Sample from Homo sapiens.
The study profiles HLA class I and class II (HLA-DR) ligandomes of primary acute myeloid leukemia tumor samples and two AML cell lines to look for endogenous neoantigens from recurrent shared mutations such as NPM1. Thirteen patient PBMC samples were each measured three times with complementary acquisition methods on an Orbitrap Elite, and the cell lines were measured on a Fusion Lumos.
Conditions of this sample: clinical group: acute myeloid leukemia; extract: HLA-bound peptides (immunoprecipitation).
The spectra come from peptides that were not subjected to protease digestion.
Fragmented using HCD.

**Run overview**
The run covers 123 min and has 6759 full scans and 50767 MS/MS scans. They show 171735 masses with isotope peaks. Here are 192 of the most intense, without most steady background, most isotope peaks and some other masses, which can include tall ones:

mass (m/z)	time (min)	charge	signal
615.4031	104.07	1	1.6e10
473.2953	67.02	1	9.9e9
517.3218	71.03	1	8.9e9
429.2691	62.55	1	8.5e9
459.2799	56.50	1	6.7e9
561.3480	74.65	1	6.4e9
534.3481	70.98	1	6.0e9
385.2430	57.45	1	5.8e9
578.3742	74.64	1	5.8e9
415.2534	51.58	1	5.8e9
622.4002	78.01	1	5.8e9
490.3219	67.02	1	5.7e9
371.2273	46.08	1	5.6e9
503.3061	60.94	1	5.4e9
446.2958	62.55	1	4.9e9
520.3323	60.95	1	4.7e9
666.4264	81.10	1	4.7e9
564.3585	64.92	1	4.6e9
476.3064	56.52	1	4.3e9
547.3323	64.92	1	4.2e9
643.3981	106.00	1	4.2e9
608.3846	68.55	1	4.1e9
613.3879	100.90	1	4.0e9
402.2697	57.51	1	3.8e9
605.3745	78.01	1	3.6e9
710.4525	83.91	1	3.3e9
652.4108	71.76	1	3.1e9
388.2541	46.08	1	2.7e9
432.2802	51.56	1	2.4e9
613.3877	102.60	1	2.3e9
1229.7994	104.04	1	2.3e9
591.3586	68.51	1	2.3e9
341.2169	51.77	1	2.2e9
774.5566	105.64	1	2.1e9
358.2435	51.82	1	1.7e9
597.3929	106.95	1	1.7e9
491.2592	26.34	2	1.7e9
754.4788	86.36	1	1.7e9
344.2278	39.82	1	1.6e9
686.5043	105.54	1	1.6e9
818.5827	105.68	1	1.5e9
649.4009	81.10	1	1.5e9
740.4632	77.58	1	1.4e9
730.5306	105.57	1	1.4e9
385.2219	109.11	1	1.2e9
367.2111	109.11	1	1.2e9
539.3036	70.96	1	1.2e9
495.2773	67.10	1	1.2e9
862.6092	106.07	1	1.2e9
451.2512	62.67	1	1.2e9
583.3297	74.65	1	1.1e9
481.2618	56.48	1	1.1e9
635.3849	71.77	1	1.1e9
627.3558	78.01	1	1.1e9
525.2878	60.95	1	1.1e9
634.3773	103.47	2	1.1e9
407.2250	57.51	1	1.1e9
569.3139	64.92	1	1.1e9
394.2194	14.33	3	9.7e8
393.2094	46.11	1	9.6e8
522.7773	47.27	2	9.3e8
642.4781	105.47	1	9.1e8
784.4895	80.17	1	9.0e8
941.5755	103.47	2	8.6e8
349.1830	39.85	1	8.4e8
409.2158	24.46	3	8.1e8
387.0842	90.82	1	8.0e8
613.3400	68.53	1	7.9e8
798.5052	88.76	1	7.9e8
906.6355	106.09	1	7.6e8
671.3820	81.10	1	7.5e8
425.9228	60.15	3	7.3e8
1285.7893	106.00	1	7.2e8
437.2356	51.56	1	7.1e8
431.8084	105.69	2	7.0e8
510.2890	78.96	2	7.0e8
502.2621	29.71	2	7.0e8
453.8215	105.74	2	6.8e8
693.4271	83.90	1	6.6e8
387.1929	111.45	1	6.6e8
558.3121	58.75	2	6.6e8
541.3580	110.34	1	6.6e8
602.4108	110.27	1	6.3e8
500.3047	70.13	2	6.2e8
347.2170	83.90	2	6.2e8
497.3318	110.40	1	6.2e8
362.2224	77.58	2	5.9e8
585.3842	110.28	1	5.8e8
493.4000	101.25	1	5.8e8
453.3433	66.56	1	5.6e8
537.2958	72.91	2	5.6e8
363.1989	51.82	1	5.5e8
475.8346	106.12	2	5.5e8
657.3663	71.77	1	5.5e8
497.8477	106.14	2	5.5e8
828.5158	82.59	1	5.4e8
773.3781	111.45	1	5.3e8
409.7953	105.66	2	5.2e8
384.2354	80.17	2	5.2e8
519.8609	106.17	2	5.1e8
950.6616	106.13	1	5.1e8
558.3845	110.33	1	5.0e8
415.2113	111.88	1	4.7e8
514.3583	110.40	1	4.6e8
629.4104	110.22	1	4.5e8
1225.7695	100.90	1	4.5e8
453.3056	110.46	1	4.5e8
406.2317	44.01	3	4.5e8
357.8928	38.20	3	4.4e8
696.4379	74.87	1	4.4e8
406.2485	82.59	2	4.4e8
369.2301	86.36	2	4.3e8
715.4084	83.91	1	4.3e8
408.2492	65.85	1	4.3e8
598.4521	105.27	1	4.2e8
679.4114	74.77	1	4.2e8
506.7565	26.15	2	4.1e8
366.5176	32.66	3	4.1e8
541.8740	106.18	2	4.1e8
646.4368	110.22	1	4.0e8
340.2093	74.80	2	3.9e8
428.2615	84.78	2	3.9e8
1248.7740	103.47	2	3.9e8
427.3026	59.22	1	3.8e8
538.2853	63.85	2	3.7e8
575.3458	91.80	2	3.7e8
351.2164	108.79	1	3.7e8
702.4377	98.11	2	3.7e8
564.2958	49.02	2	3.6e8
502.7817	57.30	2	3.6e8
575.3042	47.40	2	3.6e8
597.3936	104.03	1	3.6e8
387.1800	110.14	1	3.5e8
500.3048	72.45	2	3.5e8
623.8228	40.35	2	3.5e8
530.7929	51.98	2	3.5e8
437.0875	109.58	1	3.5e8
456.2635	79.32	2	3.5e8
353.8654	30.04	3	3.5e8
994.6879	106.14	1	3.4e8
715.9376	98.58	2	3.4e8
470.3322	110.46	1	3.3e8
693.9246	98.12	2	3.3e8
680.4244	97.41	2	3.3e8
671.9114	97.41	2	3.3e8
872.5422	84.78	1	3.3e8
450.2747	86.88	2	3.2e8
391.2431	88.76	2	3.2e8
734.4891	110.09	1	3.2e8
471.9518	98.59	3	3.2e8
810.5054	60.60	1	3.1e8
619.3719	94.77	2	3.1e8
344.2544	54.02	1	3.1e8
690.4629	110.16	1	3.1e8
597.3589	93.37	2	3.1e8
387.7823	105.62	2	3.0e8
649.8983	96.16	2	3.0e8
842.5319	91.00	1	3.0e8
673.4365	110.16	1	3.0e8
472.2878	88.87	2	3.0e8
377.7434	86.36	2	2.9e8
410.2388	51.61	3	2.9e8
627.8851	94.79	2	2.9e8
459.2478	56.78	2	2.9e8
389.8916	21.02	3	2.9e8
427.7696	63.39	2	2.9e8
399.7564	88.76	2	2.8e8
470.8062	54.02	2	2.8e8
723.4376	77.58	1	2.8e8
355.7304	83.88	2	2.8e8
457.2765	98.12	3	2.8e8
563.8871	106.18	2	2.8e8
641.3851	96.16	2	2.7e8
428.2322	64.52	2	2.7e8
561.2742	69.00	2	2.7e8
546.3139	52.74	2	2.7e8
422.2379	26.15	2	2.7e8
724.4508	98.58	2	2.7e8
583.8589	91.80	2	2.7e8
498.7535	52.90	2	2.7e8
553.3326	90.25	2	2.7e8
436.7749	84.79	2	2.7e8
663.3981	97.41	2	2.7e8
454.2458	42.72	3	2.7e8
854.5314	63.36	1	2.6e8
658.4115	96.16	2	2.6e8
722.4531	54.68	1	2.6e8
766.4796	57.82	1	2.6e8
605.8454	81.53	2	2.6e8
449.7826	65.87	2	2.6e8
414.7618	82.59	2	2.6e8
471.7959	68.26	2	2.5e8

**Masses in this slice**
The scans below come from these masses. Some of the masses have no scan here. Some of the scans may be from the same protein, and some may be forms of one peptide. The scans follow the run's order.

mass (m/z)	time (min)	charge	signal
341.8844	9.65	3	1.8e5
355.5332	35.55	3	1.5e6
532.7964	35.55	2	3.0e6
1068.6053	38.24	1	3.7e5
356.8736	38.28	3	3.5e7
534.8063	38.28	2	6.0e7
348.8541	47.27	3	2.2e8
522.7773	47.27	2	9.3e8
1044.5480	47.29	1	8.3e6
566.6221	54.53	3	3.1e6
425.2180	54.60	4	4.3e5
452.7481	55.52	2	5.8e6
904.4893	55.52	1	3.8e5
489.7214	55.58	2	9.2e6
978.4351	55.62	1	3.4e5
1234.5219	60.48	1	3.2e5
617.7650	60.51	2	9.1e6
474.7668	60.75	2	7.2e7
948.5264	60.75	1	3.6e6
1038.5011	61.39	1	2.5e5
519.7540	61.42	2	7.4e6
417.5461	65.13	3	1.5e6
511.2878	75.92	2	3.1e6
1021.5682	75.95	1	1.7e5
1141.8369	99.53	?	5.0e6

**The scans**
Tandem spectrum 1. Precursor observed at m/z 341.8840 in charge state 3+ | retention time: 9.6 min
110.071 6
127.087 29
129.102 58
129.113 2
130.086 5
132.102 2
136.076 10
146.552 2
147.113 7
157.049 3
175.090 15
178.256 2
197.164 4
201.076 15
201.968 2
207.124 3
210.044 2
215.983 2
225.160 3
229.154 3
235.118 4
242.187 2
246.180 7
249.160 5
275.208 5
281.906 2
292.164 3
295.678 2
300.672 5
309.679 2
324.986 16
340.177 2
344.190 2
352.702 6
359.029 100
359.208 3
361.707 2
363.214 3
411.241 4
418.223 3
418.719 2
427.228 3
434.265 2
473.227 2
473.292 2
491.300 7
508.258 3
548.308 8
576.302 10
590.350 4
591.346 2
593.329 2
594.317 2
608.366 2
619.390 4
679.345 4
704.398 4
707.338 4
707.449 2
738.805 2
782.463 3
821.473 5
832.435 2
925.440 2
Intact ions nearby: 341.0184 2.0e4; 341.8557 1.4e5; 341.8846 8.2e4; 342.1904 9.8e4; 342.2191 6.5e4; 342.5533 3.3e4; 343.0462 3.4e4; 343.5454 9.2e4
What it could be:
1. KLYKCIKK 90%
Source protein: H/ACA ribonucleoprotein complex subunit 2 (NHP2, Q9NX24)
Peak annotations:
y(1)+ 147.113
y(2)+ 275.208
y(4)+ 491.300
y(5)+ 619.390
y(6)+ 782.463
b(2)+ 242.187
y(1)-H2O+ 129.102
y(1)-NH3+ 130.086
y(4)-H2O+ 473.292
b(2)-NH3+ 225.160
b(5)-H2O++ 309.679
Y immonium 136.076

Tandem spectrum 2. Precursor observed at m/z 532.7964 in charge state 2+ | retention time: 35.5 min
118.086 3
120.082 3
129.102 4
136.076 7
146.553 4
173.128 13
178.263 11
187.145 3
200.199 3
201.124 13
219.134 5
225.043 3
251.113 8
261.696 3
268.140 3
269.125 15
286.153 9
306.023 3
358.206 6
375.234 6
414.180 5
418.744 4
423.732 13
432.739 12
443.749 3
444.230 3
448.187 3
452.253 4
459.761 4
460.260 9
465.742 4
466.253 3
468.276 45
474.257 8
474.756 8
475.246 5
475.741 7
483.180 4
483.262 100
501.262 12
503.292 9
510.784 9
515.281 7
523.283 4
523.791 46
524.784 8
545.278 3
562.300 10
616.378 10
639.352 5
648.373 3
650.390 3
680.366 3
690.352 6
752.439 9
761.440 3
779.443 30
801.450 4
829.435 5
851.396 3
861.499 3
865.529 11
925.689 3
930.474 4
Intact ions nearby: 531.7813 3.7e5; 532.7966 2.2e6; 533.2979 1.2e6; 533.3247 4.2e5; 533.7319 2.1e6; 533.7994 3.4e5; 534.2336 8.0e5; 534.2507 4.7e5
What it could be:
1. ERYLQRTV 99%
Source protein: Sorting nexin-2 (SNX2, O60749)
Peak annotations:
y(1)+ 118.086
y(2)+ 219.134
y(3)+ 375.234
y(4)+ 503.292
y(5)+ 616.378
y(6)+ 779.443
y(7)++ 468.276
b(2)+ 286.153
b(4)+ 562.300
b(5)+ 690.352
b(6)++ 423.732
b(7)++ 474.257
y(2)-H2O+ 201.124
y(3)-NH3+ 358.206
y(6)-H2O+ 761.440
y(7)-NH3++ 459.761
b(2)-H2O+ 268.140
b(2)-NH3+ 269.125
b(4)-NH3+ 545.278
b(6)-NH3+ 829.435
b(7)-NH3+ 930.474
b(7)-NH3++ 465.742
p-H2O++ 523.791
Y immonium 136.076
b(7)++ iso1 474.756

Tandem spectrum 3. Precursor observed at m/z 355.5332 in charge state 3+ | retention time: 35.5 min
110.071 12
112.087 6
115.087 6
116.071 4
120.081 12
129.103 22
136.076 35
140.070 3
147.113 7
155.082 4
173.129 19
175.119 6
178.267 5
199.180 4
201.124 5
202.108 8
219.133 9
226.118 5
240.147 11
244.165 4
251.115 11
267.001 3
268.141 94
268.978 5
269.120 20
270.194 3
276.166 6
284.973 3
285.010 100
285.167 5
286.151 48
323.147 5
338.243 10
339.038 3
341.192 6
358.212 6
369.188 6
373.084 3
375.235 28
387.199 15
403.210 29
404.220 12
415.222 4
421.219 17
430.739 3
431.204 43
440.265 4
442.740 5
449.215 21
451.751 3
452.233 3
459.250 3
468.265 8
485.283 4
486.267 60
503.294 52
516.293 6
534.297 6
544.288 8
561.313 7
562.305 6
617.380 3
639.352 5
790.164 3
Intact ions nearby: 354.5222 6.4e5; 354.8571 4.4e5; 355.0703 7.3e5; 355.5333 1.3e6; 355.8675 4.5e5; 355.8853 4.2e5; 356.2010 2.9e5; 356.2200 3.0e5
Same neutral mass as scan 2, in a different charge state and at about the same time. Shared peaks include that scan's b(2)+, y(2)+, y(3)+ and y(4)+.
What it could be:
1. ERYLQRTV 99%
Source protein: Sorting nexin-2 (SNX2, O60749)
Peak annotations:
y(2)+ 219.133
y(3)+ 375.235
y(4)+ 503.294
b(2)+ 286.151
b(3)+ 449.215
y(2)-H2O+ 201.124
y(3)-NH3+ 358.212
y(4)-H2O+ 485.283
y(4)-NH3+ 486.267
b(2)-H2O+ 268.141
b(3)-H2O+ 431.204
b(4)-H2O+ 544.288
b(6)-NH3++ 415.222
a(3)+ 421.219
internal QR 285.167
internal RYLQ 561.313
R-NH3 immonium 112.087
Y immonium 136.076

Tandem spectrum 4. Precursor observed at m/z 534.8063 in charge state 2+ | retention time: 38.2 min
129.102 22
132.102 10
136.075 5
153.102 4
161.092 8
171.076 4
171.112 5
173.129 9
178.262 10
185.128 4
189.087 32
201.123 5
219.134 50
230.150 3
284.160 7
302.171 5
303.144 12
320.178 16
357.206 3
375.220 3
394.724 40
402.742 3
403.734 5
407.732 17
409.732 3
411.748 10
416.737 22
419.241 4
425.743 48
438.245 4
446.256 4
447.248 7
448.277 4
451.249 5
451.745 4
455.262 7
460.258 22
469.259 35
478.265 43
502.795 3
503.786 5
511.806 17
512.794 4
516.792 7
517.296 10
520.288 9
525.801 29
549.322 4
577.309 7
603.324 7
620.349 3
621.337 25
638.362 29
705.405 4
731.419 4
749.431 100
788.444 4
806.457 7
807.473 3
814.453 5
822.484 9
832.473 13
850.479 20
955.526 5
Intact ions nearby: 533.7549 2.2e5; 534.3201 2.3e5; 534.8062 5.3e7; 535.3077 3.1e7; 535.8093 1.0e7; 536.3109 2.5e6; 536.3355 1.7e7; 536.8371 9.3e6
What it could be:
1. YRVTTKTSL 90%
2. YVRTTKTSL 5%
The order of two neighbouring residues is in doubt.
Source protein: Sorting nexin-2 (SNX2, O60749)
Peak annotations (top candidate):
y(1)+ 132.102
y(2)+ 219.134
y(4)+ 448.277
y(5)+ 549.322
b(3)+ 419.241
b(4)+ 520.288
b(5)+ 621.337
b(6)+ 749.431
b(6)++ 375.220
b(7)+ 850.479
b(7)++ 425.743
b(8)++ 469.259
y(2)-H2O+ 201.123
y(3)-H2O+ 302.171
b(2)-NH3+ 303.144
b(5)-H2O+ 603.324
b(6)-H2O+ 731.419
b(7)-H2O+ 832.473
b(7)-H2O++ 416.737
b(8)-H2O++ 460.258
a(7)+ 822.484
p-H2O++ 525.801
internal TS-CO 161.092
internal TS-H2O 171.076
internal TS 189.087
internal TK 230.150
Y immonium 136.075

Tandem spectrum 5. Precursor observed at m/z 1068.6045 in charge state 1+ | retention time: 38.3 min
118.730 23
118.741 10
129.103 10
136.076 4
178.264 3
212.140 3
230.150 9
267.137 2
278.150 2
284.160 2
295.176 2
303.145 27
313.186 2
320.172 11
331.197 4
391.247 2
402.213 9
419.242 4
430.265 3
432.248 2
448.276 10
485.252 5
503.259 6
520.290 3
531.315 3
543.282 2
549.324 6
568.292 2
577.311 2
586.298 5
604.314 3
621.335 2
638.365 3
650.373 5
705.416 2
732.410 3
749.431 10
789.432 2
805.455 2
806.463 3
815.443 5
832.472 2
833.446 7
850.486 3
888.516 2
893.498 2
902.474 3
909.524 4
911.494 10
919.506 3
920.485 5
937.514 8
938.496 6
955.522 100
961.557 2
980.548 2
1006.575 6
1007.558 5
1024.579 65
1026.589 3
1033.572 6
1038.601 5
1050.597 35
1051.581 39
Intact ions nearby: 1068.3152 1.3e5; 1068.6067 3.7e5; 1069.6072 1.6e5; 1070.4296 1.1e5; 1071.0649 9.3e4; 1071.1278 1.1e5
Same neutral mass as scan 4, in a different charge state and at about the same time. Shared peaks include scan 4's b(3)+, b(4)+, b(5)+, b(6)+, b(7)+, y(4)+ and y(5)+.
What it could be:
1. YRVTTKTSL 99%
Source protein: Sorting nexin-2 (SNX2, O60749)
Peak annotations:
y(4)+ 448.276
y(5)+ 549.324
y(6)+ 650.373
b(2)+ 320.172
b(3)+ 419.242
b(4)+ 520.290
b(5)+ 621.335
b(6)+ 749.431
b(7)+ 850.486
b(8)+ 937.514
y(4)-H2O+ 430.265
y(5)-H2O+ 531.315
y(8)-NH3+ 888.516
b(4)-NH3+ 503.259
b(5)-NH3+ 604.314
b(6)-NH3+ 732.410
b(7)-H2O+ 832.472
b(7)-NH3+ 833.446
b(8)-H2O+ 919.506
b(8)-NH3+ 920.485
a(3)+ 391.247
p-H2O+ 1050.597
p-NH3+ 1051.581
internal TTK-H2O 313.186
internal TTK 331.197
internal TTKT 432.248
Y immonium 136.076

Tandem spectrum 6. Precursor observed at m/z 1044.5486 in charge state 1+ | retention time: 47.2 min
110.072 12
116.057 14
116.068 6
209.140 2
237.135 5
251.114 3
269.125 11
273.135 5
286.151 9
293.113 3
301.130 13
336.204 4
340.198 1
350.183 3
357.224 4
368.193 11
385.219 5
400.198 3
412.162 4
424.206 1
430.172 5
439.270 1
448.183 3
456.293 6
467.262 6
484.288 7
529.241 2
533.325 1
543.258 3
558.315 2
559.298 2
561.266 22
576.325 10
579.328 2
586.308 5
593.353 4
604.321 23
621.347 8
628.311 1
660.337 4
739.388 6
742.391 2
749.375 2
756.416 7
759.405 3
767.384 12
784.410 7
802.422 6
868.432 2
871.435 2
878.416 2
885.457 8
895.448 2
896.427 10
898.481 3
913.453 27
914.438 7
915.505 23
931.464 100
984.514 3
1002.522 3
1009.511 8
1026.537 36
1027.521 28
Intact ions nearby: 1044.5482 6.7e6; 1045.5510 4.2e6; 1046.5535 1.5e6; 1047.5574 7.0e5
What it could be:
1. ERVVHYEI 99%
Source protein: NADH dehydrogenase [ubiquinone] 1 beta subcomplex subunit 8, mitochondrial (NDUFB8, O95169)
Peak annotations:
y(3)+ 424.206
y(4)+ 561.266
y(5)+ 660.337
y(6)+ 759.405
y(7)+ 915.505
b(2)+ 286.151
b(3)+ 385.219
b(4)+ 484.288
b(5)+ 621.347
b(6)+ 784.410
b(7)+ 913.453
y(4)-H2O+ 543.258
y(7)-NH3+ 898.481
b(4)-NH3+ 467.262
b(5)-NH3+ 604.321
b(6)-NH3+ 767.384
b(7)-H2O+ 895.448
b(7)-NH3+ 896.427
a(3)+ 357.224
a(4)+ 456.293
a(5)+ 593.353
a(6)+ 756.416
a(7)+ 885.457
p-H2O+ 1026.537
p-NH3+ 1027.521
internal VH-CO 209.140
internal VH 237.135
internal HY-CO 273.135
internal YE 293.113
internal HY 301.130
internal VVH 336.204
internal VHY 400.198
internal HYE-H2O 412.162
internal HYE 430.172
internal VHYE 529.241
H immonium 110.072

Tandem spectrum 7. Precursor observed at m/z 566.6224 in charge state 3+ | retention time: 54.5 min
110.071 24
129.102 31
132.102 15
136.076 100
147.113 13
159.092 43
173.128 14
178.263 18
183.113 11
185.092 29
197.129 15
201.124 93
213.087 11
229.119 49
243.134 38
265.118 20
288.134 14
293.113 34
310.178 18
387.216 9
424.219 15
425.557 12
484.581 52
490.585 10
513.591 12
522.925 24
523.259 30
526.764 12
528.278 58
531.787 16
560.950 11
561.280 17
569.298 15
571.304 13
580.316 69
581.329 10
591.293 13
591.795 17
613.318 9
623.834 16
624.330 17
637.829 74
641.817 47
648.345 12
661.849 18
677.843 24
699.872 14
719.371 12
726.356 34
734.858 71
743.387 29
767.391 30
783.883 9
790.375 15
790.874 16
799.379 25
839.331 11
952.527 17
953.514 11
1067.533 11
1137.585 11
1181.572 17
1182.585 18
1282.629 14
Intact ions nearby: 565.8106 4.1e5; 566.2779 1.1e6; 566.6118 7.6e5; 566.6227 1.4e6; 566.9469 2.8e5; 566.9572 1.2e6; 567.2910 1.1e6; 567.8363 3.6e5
What it could be:
1. DPSKEPERVVHYEI 98%
Source protein: NADH dehydrogenase [ubiquinone] 1 beta subcomplex subunit 8, mitochondrial (NDUFB8, O95169)
Peak annotations:
y(1)+ 132.102
y(9)++ 571.304
y(11)++ 699.872
y(12)++ 743.387
y(13)+++ 528.278
b(2)+ 213.087
b(10)+ 1137.585
b(10)++ 569.298
b(11)++ 637.829
b(13)++ 783.883
y(2)-H2O+ 243.134
a(2)+ 185.092
p-NH3+++ 560.950
H immonium 110.071
Y immonium 136.076
p-NH3+++ iso1 561.280

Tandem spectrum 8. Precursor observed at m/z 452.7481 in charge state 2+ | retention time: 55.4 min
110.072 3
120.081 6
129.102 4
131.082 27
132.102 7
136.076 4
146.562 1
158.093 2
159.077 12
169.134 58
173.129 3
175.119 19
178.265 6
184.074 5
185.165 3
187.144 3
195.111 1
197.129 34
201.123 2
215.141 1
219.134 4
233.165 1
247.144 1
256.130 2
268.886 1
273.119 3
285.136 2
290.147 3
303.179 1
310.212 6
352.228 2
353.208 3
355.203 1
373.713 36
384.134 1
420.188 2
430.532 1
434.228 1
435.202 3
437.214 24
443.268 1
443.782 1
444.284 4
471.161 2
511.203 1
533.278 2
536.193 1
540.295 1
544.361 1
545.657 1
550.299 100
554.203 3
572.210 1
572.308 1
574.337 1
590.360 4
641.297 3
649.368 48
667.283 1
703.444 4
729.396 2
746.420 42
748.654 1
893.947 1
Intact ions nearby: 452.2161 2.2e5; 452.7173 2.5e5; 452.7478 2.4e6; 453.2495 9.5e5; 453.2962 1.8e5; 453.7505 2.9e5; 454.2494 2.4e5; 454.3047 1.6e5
What it could be:
1. SAPVIFDR 99%
Source protein: Sorting nexin-2 (SNX2, O60749)
Peak annotations:
y(1)+ 175.119
y(2)+ 290.147
y(3)+ 437.214
y(4)+ 550.299
y(5)+ 649.368
y(6)+ 746.420
y(6)++ 373.713
b(2)+ 159.077
b(3)+ 256.130
y(1)-NH3+ 158.093
y(2)-NH3+ 273.119
y(3)-NH3+ 420.188
y(4)-NH3+ 533.278
y(6)-NH3+ 729.396
a(2)+ 131.082
internal PV-CO 169.134
internal PV 197.129
internal PVI 310.212
internal PVIFD 572.308
F immonium 120.081

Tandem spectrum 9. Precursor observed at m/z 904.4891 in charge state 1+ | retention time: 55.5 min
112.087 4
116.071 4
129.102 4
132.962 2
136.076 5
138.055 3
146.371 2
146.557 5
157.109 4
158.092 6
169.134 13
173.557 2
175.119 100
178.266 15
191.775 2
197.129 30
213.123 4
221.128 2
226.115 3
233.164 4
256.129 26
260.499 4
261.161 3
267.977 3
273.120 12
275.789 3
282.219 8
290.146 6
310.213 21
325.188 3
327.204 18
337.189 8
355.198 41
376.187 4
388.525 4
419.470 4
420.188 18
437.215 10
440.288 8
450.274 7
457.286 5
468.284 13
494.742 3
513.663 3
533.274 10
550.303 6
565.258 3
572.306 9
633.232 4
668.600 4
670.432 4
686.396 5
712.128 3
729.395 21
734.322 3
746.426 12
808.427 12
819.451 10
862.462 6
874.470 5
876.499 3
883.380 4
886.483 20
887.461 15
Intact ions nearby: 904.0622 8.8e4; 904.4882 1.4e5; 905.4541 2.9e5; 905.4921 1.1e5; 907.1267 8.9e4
Same neutral mass as scan 8, in a different charge state and at about the same time. Shared peaks include scan 8's b(3)+, y(1)+, y(2)+, y(3)+, y(4)+ and y(6)+.
What it could be:
1. SAPVIFDR 99%
Source protein: Sorting nexin-2 (SNX2, O60749)
Peak annotations:
y(1)+ 175.119
y(2)+ 290.146
y(3)+ 437.215
y(4)+ 550.303
y(6)+ 746.426
b(3)+ 256.129
b(4)+ 355.198
b(5)+ 468.284
y(1)-H2O+ 157.109
y(4)-NH3+ 533.274
y(6)-NH3+ 729.395
b(4)-H2O+ 337.189
b(5)-H2O+ 450.274
a(4)+ 327.204
a(5)+ 440.288
p-H2O+ 886.483
p-NH3+ 887.461
internal PV-CO 169.134
internal PV 197.129
internal IF-CO 233.164
internal IF 261.161
internal PVI 310.213
internal IFD 376.187
internal PVIFD 572.306
R-NH3 immonium 112.087

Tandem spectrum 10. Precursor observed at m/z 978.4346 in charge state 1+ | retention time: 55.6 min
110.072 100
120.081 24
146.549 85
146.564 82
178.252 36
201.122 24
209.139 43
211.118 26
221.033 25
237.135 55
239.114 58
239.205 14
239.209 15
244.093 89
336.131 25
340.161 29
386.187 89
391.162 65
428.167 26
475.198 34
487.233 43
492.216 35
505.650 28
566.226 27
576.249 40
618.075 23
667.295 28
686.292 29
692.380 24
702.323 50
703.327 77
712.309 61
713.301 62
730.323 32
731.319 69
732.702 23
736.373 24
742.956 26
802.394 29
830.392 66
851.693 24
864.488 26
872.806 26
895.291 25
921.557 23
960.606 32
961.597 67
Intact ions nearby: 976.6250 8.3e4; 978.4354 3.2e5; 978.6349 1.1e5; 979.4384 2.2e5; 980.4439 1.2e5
What it could be:
1. NEFTTHVM 99%
Source protein: Pre-B-cell leukemia transcription factor 2 (PBX2, P40425) (or a close relative)
Peak annotations:
y(3)+ 386.187
y(4)+ 487.233
b(2)+ 244.093
b(3)+ 391.162
b(4)+ 492.216
b(6)+ 730.323
b(6)-H2O+ 712.309
b(6)-NH3+ 713.301
a(6)+ 702.323
internal TTH 340.161
H immonium 110.072
F immonium 120.081

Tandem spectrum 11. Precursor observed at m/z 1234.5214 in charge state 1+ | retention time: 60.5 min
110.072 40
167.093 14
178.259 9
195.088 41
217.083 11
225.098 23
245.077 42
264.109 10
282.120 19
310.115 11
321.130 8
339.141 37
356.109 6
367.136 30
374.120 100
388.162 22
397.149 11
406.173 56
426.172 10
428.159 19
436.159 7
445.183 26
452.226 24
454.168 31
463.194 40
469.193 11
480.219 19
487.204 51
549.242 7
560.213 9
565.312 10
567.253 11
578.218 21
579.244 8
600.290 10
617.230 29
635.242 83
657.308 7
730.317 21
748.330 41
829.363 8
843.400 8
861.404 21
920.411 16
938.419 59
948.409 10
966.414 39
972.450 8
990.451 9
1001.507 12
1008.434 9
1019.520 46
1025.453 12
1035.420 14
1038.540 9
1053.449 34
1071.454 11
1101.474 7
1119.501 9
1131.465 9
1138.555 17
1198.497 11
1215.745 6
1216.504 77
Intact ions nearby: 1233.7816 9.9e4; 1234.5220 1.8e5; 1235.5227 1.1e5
What it could be:
1. DEELLGDGHSY 99%
Source protein: Proteasome subunit beta type-4 (PSMB4, P28070)
Peak annotations:
y(3)+ 406.173
y(4)+ 463.194
y(5)+ 578.218
y(6)+ 635.242
y(7)+ 748.330
y(8)+ 861.404
y(9)+ 990.451
y(10)+ 1119.501
b(2)+ 245.077
b(3)+ 374.120
b(4)+ 487.204
b(5)+ 600.290
b(6)+ 657.308
b(8)+ 829.363
b(9)+ 966.414
b(10)+ 1053.449
y(3)-H2O+ 388.162
y(4)-H2O+ 445.183
y(5)-H2O+ 560.213
y(6)-H2O+ 617.230
y(7)-H2O+ 730.317
y(8)-H2O+ 843.400
y(9)-H2O+ 972.450
y(10)-H2O+ 1101.474
b(9)-H2O+ 948.409
a(2)+ 217.083
a(9)+ 938.419
a(10)+ 1025.453
p-H2O+ 1216.504
internal GH-CO 167.093
internal GH 195.088
internal HS 225.098
internal GHS-H2O 264.109
internal GHS 282.120
internal DGH 310.115
internal GDGH 367.136
internal DGHS 397.149
H immonium 110.072

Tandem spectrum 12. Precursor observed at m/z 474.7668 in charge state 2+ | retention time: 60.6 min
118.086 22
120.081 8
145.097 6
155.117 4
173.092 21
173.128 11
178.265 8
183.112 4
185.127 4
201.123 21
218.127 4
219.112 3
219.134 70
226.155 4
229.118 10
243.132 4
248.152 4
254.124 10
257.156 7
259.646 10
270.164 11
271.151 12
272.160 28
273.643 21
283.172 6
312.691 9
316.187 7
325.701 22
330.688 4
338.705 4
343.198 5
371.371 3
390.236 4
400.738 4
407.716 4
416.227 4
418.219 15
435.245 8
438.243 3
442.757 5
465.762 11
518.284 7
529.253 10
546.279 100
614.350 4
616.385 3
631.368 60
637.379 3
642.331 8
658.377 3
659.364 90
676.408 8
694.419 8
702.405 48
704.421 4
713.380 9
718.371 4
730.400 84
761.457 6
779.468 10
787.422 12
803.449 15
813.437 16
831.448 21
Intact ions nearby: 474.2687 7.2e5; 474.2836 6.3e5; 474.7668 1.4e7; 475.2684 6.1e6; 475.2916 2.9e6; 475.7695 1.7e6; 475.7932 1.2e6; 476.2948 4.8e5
What it could be:
1. NRFQIATV 99%
Source protein: Proteasome subunit beta type-4 (PSMB4, P28070)
Peak annotations:
y(1)+ 118.086
y(2)+ 219.134
b(2)+ 271.151
b(3)+ 418.219
b(4)+ 546.279
b(4)++ 273.643
b(5)+ 659.364
b(6)+ 730.400
b(7)+ 831.448
b(7)++ 416.227
y(2)-H2O+ 201.123
y(3)-H2O+ 272.160
b(2)-NH3+ 254.124
b(4)-NH3+ 529.253
b(5)-NH3+ 642.331
b(6)-NH3+ 713.380
b(7)-H2O+ 813.437
b(7)-NH3++ 407.716
a(4)+ 518.284
a(5)+ 631.368
a(6)+ 702.405
a(7)+ 803.449
p-H2O++ 465.762
internal AT-CO 145.097
internal AT 173.092
internal IA 185.127
F immonium 120.081

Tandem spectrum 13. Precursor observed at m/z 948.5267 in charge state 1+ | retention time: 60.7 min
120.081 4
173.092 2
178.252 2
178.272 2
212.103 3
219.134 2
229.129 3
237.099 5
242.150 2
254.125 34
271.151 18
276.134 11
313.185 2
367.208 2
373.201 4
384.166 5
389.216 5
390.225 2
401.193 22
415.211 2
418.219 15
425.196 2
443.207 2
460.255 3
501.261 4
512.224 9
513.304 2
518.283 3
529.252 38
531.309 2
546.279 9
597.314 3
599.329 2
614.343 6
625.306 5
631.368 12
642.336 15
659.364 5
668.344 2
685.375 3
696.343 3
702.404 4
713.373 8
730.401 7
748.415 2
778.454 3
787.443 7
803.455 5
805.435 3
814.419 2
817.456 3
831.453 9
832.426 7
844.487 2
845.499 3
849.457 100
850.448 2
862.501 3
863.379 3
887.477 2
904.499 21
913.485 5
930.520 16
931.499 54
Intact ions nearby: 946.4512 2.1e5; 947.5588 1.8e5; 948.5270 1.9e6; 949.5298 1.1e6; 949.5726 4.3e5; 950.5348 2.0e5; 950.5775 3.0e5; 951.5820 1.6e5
Same neutral mass as scan 12, in a different charge state and at about the same time. Recurring here: scan 12's b(2)+, b(3)+, b(4)+, b(5)+, b(6)+, b(7)+ and y(2)+.
What it could be:
1. NRFQIATV 99%
Source protein: Proteasome subunit beta type-4 (PSMB4, P28070)
Peak annotations:
y(2)+ 219.134
y(5)+ 531.309
b(2)+ 271.151
b(3)+ 418.219
b(4)+ 546.279
b(5)+ 659.364
b(6)+ 730.401
b(7)+ 831.453
y(5)-H2O+ 513.304
y(7)-NH3+ 817.456
b(4)-NH3+ 529.252
b(5)-NH3+ 642.336
b(6)-NH3+ 713.373
b(7)-NH3+ 814.419
a(3)+ 390.225
a(4)+ 518.283
a(5)+ 631.368
a(6)+ 702.404
a(7)+ 803.455
p-H2O+ 930.520
p-NH3+ 931.499
internal QIA 313.185
internal FQI 389.216
internal FQIA 460.255
F immonium 120.081

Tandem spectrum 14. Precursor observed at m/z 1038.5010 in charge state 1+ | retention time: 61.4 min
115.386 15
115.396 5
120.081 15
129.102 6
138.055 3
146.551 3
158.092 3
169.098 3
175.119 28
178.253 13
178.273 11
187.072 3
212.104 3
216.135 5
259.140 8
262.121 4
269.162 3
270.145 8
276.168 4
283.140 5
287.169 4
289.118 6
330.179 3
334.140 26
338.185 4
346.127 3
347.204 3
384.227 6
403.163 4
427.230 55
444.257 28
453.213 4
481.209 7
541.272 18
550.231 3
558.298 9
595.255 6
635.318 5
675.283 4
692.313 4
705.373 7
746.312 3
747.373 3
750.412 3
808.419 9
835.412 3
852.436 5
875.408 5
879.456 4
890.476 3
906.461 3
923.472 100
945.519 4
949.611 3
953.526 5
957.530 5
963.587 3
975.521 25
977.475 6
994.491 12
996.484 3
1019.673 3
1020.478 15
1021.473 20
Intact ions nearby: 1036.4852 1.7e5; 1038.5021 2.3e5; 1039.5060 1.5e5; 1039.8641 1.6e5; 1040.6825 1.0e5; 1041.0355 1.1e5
What it could be:
1. DAFFNPATR 99%
Source protein: Anoctamin-6 (ANO6, Q4KMQ2)
Peak annotations:
y(1)+ 175.119
y(2)+ 276.168
y(3)+ 347.204
y(4)+ 444.257
y(5)+ 558.298
y(6)+ 705.373
y(7)+ 852.436
y(8)+ 923.472
b(2)+ 187.072
b(3)+ 334.140
b(4)+ 481.209
b(5)+ 595.255
b(6)+ 692.313
y(4)-NH3+ 427.230
y(5)-NH3+ 541.272
y(7)-NH3+ 835.412
b(6)-NH3+ 675.283
b(7)-NH3+ 746.312
a(4)+ 453.213
p-NH3+ 1021.473
internal PA 169.098
internal NP 212.104
internal FN 262.121
internal PAT 270.145
internal NPA 283.140
F immonium 120.081

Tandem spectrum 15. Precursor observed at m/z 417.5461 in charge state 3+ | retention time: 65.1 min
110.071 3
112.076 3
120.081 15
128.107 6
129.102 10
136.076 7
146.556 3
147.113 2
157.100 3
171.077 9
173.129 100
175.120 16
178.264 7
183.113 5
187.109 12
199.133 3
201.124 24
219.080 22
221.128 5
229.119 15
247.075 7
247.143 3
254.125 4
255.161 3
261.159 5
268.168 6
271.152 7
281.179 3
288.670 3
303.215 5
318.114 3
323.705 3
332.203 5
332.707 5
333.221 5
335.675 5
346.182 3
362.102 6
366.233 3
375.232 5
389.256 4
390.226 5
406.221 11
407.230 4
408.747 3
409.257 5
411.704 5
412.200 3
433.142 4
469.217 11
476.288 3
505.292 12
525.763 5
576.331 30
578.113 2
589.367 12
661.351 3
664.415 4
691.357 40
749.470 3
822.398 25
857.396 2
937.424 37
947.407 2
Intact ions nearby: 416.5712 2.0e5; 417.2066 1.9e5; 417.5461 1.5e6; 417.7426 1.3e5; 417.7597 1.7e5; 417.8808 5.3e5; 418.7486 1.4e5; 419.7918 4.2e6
What it could be:
1. SIIDMDAVCKR 99%
Source protein: Pyroglutamyl-peptidase 1 (PGPEP1, Q9NXJ5)
Peak annotations:
y(1)+ 175.120
y(2)+ 303.215
y(3)+ 406.221
y(4)+ 505.292
y(5)+ 576.331
y(5)++ 288.670
y(6)+ 691.357
y(6)++ 346.182
y(7)+ 822.398
y(7)++ 411.704
y(8)+ 937.424
y(8)++ 469.217
y(9)++ 525.763
b(2)+ 201.124
b(2)-H2O+ 183.113
a(2)+ 173.129
internal DM-CO 219.080
internal ID 229.119
internal DM 247.075
internal MDA 318.114
internal DMD 362.102
internal DMDA 433.142

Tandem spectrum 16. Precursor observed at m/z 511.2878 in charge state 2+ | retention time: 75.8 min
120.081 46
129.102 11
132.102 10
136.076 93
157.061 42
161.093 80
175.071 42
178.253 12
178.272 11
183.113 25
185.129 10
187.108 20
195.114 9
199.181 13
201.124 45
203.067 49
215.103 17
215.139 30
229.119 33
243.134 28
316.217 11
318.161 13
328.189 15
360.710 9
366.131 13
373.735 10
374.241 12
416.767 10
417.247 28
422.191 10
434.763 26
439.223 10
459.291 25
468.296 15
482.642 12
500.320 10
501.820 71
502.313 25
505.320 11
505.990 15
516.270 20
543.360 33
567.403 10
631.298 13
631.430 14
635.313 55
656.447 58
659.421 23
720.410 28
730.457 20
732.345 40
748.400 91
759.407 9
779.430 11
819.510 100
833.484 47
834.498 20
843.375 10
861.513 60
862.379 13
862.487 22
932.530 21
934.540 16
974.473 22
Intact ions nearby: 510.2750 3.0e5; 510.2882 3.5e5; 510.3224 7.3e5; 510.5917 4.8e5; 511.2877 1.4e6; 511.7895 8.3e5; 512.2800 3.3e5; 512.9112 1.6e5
What it could be:
1. SDYIRLIAA 99%
Source protein: Sorting nexin-2 (SNX2, O60749)
Peak annotations:
y(2)+ 161.093
y(5)+ 543.360
y(6)+ 656.447
y(7)+ 819.510
y(8)+ 934.540
b(2)+ 203.067
b(3)+ 366.131
b(5)+ 635.313
b(5)++ 318.161
b(6)+ 748.400
b(8)+ 932.530
a(2)+ 175.071
a(6)+ 720.410
Y immonium 136.076

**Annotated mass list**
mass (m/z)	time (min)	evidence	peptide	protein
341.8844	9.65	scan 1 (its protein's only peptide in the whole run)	KLYKCIKK	NHP2 (rests on one peptide)
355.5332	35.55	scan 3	ERYLQRTV	SNX2
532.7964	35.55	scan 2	ERYLQRTV	SNX2
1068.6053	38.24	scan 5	YRVTTKTSL	SNX2
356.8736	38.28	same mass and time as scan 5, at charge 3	YRVTTKTSL	SNX2
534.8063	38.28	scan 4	YRVTTKTSL	SNX2
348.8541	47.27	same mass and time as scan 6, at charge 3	ERVVHYEI	NDUFB8
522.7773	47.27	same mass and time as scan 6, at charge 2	ERVVHYEI	NDUFB8
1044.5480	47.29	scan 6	ERVVHYEI	NDUFB8
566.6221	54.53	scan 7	DPSKEPERVVHYEI	NDUFB8
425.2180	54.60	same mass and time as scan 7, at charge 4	DPSKEPERVVHYEI	NDUFB8
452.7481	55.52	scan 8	SAPVIFDR	SNX2
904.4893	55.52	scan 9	SAPVIFDR	SNX2
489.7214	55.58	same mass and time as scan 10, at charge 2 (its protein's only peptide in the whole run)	NEFTTHVM	PBX2 (or a close relative) (rests on one peptide)
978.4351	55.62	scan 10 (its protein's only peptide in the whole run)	NEFTTHVM	PBX2 (or a close relative) (rests on one peptide)
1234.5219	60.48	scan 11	DEELLGDGHSY	PSMB4
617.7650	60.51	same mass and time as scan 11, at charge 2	DEELLGDGHSY	PSMB4
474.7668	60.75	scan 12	NRFQIATV	PSMB4
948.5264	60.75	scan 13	NRFQIATV	PSMB4
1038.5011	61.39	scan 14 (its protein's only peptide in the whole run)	DAFFNPATR	ANO6 (rests on one peptide)
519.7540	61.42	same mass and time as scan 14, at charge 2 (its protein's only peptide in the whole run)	DAFFNPATR	ANO6 (rests on one peptide)
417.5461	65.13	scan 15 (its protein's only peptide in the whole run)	SIIDMDAVCKR	PGPEP1 (rests on one peptide)
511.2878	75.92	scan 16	SDYIRLIAA	SNX2
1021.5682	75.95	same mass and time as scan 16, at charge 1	SDYIRLIAA	SNX2
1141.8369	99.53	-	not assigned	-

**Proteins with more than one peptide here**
- Scans 2, 3, 4, 5, 8, 9 and 16: 4 peptides of Sorting nexin-2 (SNX2, O60749). These scans cover residues 119-126, 162-170, 240-247 and 394-402 of its 519 residues.
- Scans 6 and 7: 2 peptides of NADH dehydrogenase [ubiquinone] 1 beta subcomplex subunit 8, mitochondrial (NDUFB8, O95169). These scans cover residues 173-186 of its 186 residues.
- Scans 11, 12 and 13: 2 peptides of Proteasome subunit beta type-4 (PSMB4, P28070). These scans cover residues 118-128 and 230-237 of its 264 residues.